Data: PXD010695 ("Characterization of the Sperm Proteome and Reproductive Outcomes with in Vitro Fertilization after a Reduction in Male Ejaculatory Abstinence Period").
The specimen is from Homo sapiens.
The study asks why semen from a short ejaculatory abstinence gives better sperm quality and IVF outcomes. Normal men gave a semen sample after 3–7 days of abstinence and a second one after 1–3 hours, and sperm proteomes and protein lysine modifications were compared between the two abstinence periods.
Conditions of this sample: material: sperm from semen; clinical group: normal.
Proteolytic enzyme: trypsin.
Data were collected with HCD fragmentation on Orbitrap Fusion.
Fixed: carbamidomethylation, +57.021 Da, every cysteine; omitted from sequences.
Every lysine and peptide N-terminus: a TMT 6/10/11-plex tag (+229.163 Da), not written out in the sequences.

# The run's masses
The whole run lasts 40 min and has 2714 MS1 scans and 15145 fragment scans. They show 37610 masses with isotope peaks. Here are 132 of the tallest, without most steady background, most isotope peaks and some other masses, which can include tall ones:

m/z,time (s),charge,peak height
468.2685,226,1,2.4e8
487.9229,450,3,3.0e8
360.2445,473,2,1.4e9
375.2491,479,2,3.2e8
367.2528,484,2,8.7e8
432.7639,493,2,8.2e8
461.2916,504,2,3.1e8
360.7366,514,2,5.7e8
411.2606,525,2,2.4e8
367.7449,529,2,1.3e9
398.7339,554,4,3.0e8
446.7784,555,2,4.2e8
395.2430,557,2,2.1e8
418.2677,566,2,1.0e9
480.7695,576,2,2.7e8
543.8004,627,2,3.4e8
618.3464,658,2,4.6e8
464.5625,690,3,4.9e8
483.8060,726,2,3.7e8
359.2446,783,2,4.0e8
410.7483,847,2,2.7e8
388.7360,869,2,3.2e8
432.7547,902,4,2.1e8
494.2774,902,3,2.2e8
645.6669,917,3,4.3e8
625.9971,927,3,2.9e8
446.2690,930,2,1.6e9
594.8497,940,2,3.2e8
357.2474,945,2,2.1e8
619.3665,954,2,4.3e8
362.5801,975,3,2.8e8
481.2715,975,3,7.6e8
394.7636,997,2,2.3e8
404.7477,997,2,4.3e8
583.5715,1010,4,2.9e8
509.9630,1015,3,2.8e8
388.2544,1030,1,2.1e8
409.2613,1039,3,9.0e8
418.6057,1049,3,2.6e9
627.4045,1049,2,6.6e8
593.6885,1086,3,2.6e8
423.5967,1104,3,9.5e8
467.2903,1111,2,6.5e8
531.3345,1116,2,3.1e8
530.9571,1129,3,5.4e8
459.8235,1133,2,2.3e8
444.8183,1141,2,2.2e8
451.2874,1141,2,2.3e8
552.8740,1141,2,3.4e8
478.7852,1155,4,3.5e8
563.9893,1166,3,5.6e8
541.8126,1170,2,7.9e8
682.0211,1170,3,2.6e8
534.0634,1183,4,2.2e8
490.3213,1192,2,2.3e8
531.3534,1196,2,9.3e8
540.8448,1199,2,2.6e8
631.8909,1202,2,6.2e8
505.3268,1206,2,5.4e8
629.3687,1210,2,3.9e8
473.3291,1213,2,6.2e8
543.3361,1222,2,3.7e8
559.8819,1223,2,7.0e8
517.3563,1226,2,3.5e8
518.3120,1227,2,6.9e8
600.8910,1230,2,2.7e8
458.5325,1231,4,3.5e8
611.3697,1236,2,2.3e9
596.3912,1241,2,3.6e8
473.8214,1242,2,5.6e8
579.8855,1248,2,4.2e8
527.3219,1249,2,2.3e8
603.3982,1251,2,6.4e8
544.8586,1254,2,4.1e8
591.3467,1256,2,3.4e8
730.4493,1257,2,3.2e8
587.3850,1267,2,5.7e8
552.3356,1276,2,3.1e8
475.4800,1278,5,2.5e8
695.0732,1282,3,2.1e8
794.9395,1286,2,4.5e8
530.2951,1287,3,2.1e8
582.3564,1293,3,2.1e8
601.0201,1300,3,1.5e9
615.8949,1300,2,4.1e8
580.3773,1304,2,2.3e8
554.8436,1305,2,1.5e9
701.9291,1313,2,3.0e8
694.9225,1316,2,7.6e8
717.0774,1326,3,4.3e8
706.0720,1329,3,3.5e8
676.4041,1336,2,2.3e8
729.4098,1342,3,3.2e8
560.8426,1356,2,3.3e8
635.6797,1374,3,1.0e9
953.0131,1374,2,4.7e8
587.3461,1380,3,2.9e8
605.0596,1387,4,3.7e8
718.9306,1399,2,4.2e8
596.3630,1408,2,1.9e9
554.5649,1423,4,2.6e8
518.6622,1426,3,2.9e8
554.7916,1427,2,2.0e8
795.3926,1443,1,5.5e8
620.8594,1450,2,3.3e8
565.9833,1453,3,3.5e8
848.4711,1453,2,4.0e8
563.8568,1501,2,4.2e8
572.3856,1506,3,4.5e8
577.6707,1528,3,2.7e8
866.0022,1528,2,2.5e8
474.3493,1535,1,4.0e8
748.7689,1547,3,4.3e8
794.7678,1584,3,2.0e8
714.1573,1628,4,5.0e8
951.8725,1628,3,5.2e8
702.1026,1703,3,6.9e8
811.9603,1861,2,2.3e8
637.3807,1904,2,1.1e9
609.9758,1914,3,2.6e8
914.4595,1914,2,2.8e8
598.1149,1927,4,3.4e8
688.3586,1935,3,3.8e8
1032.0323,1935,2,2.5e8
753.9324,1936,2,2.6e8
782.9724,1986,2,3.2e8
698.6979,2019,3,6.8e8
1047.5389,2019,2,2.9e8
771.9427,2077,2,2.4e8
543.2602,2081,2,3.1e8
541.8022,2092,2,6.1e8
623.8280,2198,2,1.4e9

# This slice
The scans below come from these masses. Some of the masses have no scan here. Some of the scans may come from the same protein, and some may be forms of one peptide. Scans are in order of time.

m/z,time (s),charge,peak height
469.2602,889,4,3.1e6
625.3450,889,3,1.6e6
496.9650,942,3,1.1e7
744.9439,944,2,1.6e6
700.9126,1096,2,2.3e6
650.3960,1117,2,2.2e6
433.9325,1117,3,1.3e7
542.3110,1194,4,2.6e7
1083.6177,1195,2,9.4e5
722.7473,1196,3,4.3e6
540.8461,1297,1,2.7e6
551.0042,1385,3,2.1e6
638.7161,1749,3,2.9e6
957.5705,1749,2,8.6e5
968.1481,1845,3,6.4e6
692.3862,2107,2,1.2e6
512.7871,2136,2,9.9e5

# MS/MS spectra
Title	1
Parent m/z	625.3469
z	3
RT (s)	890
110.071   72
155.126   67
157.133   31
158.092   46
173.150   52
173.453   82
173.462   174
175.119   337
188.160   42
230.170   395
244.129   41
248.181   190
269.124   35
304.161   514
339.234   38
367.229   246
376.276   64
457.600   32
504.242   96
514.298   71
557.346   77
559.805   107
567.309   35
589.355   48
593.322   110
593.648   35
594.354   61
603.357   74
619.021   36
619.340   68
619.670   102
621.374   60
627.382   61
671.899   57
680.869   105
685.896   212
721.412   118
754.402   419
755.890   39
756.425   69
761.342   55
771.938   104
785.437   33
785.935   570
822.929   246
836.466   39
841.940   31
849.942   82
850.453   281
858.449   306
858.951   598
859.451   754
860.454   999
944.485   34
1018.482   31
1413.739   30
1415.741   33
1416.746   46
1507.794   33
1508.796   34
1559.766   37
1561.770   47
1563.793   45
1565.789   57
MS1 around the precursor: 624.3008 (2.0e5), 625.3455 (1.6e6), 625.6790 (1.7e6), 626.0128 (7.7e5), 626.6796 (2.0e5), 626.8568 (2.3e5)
Fragment matches: 175.119 -> y(1); 304.161 -> y(2); 504.242 -> y(4); 761.342 -> y(6); 559.805 -> y(7) 2+; 680.869 -> y(9) 2+; 1507.794 -> y(10); 754.402 -> y(10) 2+; 367.229 -> b(1); 514.298 -> b(2); 627.382 -> b(3); 756.425 -> b(4); 557.346 -> b(5) 2+; 621.374 -> b(6) 2+; 685.896 -> b(7) 2+; 721.412 -> b(8) 2+; 785.935 -> b(9) 2+; 850.453 -> b(10) 2+; 158.092 -> y(1)-NH3; 841.940 -> b(10)-NH3 2+; 339.234 -> a(1); 619.340 -> precursor-H2O 3+; 619.670 -> precursor-NH3 3+; 110.071 -> Imm-H; 230.170 -> intact tag; 1508.796 -> y(10) iso1
Leading candidate: HFIEKQEAEER
Confidence: secure
Next best: none close
Source protein: Cilia- and flagella-associated protein 58 (CFAP58, Q5T655)

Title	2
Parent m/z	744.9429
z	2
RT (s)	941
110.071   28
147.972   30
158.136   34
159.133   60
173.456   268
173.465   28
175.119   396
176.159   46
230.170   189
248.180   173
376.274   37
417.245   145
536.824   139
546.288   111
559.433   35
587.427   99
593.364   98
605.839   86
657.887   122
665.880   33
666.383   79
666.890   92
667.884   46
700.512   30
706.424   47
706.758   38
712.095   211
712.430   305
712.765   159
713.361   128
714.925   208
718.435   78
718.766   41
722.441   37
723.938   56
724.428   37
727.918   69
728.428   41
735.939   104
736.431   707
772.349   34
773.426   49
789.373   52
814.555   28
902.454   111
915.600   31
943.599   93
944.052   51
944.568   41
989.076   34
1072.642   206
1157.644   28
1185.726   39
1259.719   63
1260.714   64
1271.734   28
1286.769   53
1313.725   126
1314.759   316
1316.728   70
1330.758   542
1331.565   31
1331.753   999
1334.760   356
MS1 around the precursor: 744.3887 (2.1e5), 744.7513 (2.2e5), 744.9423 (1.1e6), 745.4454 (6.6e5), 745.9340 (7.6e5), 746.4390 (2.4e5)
Fragment matches: 175.119 -> y(1); 417.245 -> y(3); 546.288 -> y(4); 789.373 -> y(6); 902.454 -> y(7); 587.427 -> b(1); 700.512 -> b(2); 814.555 -> b(3); 943.599 -> b(4); 1072.642 -> b(5); 536.824 -> b(5) 2+; 1185.726 -> b(6); 593.364 -> b(6) 2+; 1314.759 -> b(7); 657.887 -> b(7) 2+; 772.349 -> y(6)-NH3; 559.433 -> a(1); 915.600 -> a(4); 1286.769 -> a(7); 735.939 -> precursor-H2O 2+; 736.431 -> precursor-NH3 2+; 230.170 -> intact tag
Leading candidate: KLNEEIER
Confidence: secure
Next best: none close
Source protein: Serine/threonine-protein kinase MRCK beta (CDC42BPB, Q9Y5S2)

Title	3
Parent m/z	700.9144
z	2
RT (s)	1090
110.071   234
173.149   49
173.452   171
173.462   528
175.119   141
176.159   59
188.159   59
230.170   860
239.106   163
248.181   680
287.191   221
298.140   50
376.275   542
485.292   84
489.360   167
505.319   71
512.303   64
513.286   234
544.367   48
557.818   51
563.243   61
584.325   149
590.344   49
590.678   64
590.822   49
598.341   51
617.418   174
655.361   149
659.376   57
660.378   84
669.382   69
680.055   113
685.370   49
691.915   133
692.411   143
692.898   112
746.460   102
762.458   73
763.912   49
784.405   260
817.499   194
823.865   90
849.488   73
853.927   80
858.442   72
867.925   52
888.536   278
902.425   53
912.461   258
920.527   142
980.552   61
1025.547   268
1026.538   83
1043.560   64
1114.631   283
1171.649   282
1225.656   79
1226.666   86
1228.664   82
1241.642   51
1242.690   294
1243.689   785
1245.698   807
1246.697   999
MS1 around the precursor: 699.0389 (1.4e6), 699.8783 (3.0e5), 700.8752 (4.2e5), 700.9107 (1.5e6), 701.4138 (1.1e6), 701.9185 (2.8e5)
Fragment matches: 376.275 -> y(1); 489.360 -> y(2); 617.418 -> y(3); 746.460 -> y(4); 817.499 -> y(5); 888.536 -> y(6); 1114.631 -> y(8); 557.818 -> y(8) 2+; 287.191 -> b(1); 513.286 -> b(3); 584.325 -> b(4); 655.361 -> b(5); 784.405 -> b(6); 912.461 -> b(7); 1025.547 -> b(8); 485.292 -> a(3); 298.140 -> internal PEA; 230.170 -> intact tag
Leading candidate: GPEAAEQLK
Confidence: secure
Next best: none close
Source protein: Cilia- and flagella-associated protein 58 (CFAP58, Q5T655)

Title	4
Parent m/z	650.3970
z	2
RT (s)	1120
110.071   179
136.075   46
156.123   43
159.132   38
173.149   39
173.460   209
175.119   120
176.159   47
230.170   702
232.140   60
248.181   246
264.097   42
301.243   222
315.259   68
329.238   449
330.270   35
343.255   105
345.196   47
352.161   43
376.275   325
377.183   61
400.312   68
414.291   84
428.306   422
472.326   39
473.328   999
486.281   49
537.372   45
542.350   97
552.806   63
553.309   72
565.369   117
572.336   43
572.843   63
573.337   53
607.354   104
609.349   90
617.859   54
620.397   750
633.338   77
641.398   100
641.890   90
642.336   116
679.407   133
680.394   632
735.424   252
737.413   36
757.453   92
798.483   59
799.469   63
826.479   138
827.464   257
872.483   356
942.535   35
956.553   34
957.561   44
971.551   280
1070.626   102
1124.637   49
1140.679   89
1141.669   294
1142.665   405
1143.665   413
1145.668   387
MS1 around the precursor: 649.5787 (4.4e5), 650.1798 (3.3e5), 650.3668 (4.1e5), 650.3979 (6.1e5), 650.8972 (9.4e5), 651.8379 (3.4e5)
Fragment matches: 376.275 -> y(1); 473.328 -> y(2); 620.397 -> y(3); 735.424 -> y(4); 872.483 -> y(5); 971.551 -> y(6); 486.281 -> y(6) 2+; 329.238 -> b(1); 428.306 -> b(2); 565.369 -> b(3); 680.394 -> b(4); 827.464 -> b(5); 301.243 -> a(1); 400.312 -> a(2); 537.372 -> a(3); 799.469 -> a(5); 352.161 -> internal VHD; 110.071 -> Imm-H; 230.170 -> intact tag
Leading candidate: VVHDFPK
Confidence: secure
Next best: none close
Source protein: STE20-related kinase adapter protein alpha (STRADA, Q7RTN6)

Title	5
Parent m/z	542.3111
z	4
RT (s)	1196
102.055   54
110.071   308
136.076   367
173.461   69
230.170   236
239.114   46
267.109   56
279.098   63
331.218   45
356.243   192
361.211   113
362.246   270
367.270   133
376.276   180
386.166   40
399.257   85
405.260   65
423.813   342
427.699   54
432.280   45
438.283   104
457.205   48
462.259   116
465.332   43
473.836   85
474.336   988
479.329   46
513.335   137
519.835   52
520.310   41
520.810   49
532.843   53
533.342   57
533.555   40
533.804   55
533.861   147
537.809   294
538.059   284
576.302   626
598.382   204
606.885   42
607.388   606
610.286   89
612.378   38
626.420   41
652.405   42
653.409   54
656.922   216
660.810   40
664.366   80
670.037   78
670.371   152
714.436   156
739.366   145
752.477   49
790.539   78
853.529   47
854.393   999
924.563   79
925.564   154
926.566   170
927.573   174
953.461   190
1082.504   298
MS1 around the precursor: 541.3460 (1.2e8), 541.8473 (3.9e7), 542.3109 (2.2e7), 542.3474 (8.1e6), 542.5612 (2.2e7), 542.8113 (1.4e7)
Fragment matches: 376.276 -> y(1); 367.270 -> y(2) 2+; 423.813 -> y(3) 2+; 474.336 -> y(4) 2+; 362.246 -> y(5) 3+; 607.388 -> y(6) 2+; 405.260 -> y(6) 3+; 656.922 -> y(7) 2+; 438.283 -> y(7) 3+; 714.436 -> y(8) 2+; 361.211 -> b(1); 462.259 -> b(2); 576.302 -> b(3); 739.366 -> b(4); 854.393 -> b(5); 953.461 -> b(6); 1082.504 -> b(7); 610.286 -> b(8) 2+; 660.810 -> b(9) 2+; 465.332 -> y(4)-H2O 2+; 533.861 -> y(5)-H2O 2+; 598.382 -> y(6)-H2O 2+; 537.809 -> precursor-H2O 4+; 538.059 -> precursor-NH3 4+; 239.114 -> internal HT; 267.109 -> internal EH; 279.098 -> internal YD; 102.055 -> Imm-E; 110.071 -> Imm-H; 136.076 -> Imm-Y; 230.170 -> intact tag
Leading candidate: MTNYDVEHTIKK
Confidence: secure
Next best: none close
Source protein: Annexin A6 (ANXA6, P08133)

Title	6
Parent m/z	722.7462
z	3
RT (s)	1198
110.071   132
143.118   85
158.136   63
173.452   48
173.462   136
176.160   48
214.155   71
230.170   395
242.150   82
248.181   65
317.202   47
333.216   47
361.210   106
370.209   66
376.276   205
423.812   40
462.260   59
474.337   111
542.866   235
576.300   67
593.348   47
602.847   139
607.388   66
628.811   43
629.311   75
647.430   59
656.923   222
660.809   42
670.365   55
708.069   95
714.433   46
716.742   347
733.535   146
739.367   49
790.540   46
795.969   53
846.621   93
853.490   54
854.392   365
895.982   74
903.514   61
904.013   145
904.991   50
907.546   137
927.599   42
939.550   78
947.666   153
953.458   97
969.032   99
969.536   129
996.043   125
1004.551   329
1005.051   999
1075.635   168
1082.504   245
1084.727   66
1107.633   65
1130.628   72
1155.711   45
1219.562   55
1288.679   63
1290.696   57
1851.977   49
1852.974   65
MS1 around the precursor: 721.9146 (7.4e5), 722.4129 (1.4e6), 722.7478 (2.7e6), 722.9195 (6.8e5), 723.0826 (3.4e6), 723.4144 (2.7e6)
Same neutral mass as scan 5, at another charge and at about the same time. Recurring here: scan 5's b(7), b(9) 2+, y(1), y(3) 2+, y(4) 2+, y(6) 2+, y(7) 2+ and y(8) 2+.
Fragment matches: 376.276 -> y(1); 733.535 -> y(2); 846.621 -> y(3); 423.812 -> y(3) 2+; 947.666 -> y(4); 474.337 -> y(4) 2+; 1084.727 -> y(5); 542.866 -> y(5) 2+; 607.388 -> y(6) 2+; 656.923 -> y(7) 2+; 714.433 -> y(8) 2+; 795.969 -> y(9) 2+; 903.514 -> y(11) 2+; 361.210 -> b(1); 462.260 -> b(2); 576.300 -> b(3); 739.367 -> b(4); 854.392 -> b(5); 953.458 -> b(6); 1082.504 -> b(7); 1219.562 -> b(8); 660.809 -> b(9) 2+; 895.982 -> b(11) 2+; 333.216 -> a(1); 716.742 -> precursor-H2O 3+; 110.071 -> Imm-H; 230.170 -> intact tag
Leading candidate: MTNYDVEHTIKK
Confidence: secure
Next best: none close
Source protein: Annexin A6 (ANXA6, P08133)

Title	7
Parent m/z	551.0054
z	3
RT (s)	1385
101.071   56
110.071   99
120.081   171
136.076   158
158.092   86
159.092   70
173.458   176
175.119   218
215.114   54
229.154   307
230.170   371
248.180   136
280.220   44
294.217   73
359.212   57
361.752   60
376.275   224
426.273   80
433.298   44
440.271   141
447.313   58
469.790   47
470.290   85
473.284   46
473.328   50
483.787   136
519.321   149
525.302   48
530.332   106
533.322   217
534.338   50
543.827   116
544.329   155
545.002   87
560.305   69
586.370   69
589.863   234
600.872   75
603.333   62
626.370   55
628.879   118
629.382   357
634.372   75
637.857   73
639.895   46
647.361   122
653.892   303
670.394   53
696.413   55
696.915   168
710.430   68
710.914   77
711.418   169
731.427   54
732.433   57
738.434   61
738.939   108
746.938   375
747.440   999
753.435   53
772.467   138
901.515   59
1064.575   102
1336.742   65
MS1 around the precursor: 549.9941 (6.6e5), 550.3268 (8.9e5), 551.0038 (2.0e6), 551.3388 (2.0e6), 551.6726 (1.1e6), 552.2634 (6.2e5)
Fragment matches: 175.119 -> y(1); 473.284 -> y(4); 586.370 -> y(5); 772.467 -> y(7); 901.515 -> y(8); 1064.575 -> y(9); 294.217 -> b(1) 2+; 440.271 -> b(3) 2+; 483.787 -> b(4) 2+; 533.322 -> b(5) 2+; 589.863 -> b(6) 2+; 653.892 -> b(7) 2+; 710.430 -> b(8) 2+; 738.939 -> b(9) 2+; 158.092 -> y(1)-NH3; 215.114 -> y(2)-NH3; 545.002 -> precursor-H2O 3+; 101.071 -> Imm-Q; 136.076 -> Imm-Y; 230.170 -> intact tag
Leading candidate: KYESVLQLGR
Confidence: secure
Next best: none close
Source protein: Arfaptin-2 (ARFIP2, P53365)

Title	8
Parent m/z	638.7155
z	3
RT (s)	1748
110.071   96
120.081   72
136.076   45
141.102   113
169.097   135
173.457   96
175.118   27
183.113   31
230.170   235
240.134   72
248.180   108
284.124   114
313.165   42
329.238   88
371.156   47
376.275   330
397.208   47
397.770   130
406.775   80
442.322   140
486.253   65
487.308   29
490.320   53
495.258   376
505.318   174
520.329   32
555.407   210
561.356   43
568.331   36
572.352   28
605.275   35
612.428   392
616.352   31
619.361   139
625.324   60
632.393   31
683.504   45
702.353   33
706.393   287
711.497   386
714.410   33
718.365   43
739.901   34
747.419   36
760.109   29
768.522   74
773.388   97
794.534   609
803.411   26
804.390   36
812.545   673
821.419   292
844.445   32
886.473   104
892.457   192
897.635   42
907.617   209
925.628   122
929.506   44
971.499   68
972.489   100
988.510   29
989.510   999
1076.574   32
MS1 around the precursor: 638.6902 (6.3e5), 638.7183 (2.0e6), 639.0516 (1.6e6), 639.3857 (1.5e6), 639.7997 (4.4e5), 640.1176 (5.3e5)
Fragment matches: 376.275 -> y(1); 505.318 -> y(2); 619.361 -> y(3); 706.393 -> y(4); 821.419 -> y(5); 892.457 -> y(6); 989.510 -> y(7); 495.258 -> y(7) 2+; 329.238 -> b(1); 442.322 -> b(2); 555.407 -> b(3); 612.428 -> b(4); 711.497 -> b(5); 812.545 -> b(6); 925.628 -> b(7); 487.308 -> y(2)-H2O; 803.411 -> y(5)-H2O; 804.390 -> y(5)-NH3; 971.499 -> y(7)-H2O; 972.489 -> y(7)-NH3; 486.253 -> y(7)-H2O 2+; 794.534 -> b(6)-H2O; 907.617 -> b(7)-H2O; 683.504 -> a(5); 897.635 -> a(7); 141.102 -> internal PA-CO; 169.097 -> internal PA; 284.124 -> internal PAD; 371.156 -> internal PADS; 397.208 -> internal IPAD; 230.170 -> intact tag
Leading candidate: VILGVTIPADSNEK
Confidence: secure
Next best: none close
Source protein: Serine protease 58 (PRSS58, Q8IYP2)

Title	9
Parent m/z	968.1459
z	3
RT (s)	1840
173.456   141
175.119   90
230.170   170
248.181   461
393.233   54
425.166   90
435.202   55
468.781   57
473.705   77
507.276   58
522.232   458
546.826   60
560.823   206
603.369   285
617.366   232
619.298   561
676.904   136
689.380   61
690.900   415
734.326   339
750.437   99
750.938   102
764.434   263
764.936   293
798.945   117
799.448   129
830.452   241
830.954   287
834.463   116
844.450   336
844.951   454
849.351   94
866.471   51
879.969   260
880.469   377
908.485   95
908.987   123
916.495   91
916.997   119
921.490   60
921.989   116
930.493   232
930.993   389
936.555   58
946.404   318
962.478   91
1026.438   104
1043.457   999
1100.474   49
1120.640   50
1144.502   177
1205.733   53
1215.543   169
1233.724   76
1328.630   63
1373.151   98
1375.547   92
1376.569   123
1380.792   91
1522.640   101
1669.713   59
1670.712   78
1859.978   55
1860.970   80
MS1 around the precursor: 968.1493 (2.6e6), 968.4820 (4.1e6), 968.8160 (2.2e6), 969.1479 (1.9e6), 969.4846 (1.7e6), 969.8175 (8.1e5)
Fragment matches: no assignments
Leading candidate: no reliable match

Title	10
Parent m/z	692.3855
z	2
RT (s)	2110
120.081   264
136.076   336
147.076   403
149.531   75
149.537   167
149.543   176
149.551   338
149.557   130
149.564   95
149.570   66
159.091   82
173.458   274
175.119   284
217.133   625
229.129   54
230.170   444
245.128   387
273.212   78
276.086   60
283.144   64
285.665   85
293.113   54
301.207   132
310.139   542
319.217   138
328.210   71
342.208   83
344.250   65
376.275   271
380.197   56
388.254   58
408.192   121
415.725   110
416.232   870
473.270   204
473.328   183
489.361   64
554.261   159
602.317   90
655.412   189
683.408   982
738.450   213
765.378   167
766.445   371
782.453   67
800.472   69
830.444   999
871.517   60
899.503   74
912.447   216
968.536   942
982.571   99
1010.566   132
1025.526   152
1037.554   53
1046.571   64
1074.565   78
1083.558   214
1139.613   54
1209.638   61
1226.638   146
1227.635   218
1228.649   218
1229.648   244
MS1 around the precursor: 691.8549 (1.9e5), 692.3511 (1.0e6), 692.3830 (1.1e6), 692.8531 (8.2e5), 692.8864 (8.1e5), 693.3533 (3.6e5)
Fragment matches: 175.119 -> y(1); 782.453 -> y(6); 968.536 -> y(7); 1083.558 -> y(8); 301.207 -> b(1); 416.232 -> b(2); 602.317 -> b(3); 765.378 -> b(4); 912.447 -> b(5); 1025.526 -> b(6); 1209.638 -> b(8); 229.129 -> y(2)-NH3; 342.208 -> y(3)-NH3; 273.212 -> a(1); 120.081 -> Imm-F; 136.076 -> Imm-Y; 159.091 -> Imm-W; 230.170 -> intact tag
Leading candidate: AN(deam)WYFLLAR
Confidence: secure
Next best: none close
Source protein: Medium-chain specific acyl-CoA dehydrogenase, mitochondrial (ACADM, P11310)

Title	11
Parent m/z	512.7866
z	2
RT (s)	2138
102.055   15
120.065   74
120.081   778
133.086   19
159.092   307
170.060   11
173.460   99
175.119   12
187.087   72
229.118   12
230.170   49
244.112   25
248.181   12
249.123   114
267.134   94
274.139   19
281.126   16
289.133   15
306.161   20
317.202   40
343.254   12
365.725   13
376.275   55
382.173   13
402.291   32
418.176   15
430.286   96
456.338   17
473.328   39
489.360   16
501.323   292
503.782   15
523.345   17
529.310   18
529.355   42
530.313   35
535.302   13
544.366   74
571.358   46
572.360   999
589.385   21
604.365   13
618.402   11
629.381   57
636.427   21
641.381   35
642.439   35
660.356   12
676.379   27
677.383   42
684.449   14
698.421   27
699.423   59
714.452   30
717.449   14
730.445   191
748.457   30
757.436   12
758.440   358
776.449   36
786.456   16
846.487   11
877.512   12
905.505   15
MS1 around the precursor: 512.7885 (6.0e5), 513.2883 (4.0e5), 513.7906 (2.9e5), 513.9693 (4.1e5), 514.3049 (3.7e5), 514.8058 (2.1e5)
Fragment matches: 120.065 -> y(1); 267.134 -> y(2); 317.202 -> b(1); 430.286 -> b(2); 501.323 -> b(3); 572.360 -> b(4); 758.440 -> b(5); 905.505 -> b(6); 102.055 -> y(1)-H2O; 249.123 -> y(2)-H2O; 402.291 -> a(2); 473.328 -> a(3); 544.366 -> a(4); 730.445 -> a(5); 877.512 -> a(6); 503.782 -> precursor-H2O 2+; 120.081 -> Imm-F; 159.092 -> Imm-W; 230.170 -> intact tag
Leading candidate: SIAAWFT
Confidence: secure
Next best: none close
Source protein: 3-galactosyl-N-acetylglucosaminide 4-alpha-L-fucosyltransferase FUT3 (FUT3, P21217) (or a close relative)

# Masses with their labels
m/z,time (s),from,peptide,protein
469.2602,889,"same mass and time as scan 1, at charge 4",HFIEKQEAEER,CFAP58
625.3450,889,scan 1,HFIEKQEAEER,CFAP58
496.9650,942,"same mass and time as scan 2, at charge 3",KLNEEIER,CDC42BPB
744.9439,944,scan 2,KLNEEIER,CDC42BPB
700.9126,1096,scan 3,GPEAAEQLK,CFAP58
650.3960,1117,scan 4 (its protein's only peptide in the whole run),VVHDFPK,STRADA (rests on one peptide)
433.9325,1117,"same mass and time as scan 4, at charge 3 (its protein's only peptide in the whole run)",VVHDFPK,STRADA (rests on one peptide)
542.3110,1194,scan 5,MTNYDVEHTIKK,ANXA6
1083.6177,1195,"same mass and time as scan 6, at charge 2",MTNYDVEHTIKK,ANXA6
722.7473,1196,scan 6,MTNYDVEHTIKK,ANXA6
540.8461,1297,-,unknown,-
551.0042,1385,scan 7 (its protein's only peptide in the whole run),KYESVLQLGR,ARFIP2 (rests on one peptide)
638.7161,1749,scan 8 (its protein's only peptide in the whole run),VILGVTIPADSNEK,PRSS58 (rests on one peptide)
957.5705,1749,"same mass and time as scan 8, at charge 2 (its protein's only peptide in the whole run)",VILGVTIPADSNEK,PRSS58 (rests on one peptide)
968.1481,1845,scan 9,unknown,-
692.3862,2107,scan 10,AN(deam)WYFLLAR,ACADM
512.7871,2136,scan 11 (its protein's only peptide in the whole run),SIAAWFT,FUT3 (or a close relative) (rests on one peptide)

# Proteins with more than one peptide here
- Scans 1 and 3: 2 peptides of Cilia- and flagella-associated protein 58 (CFAP58, Q5T655). These scans cover residues 573-583 and 770-778 of its 872 residues.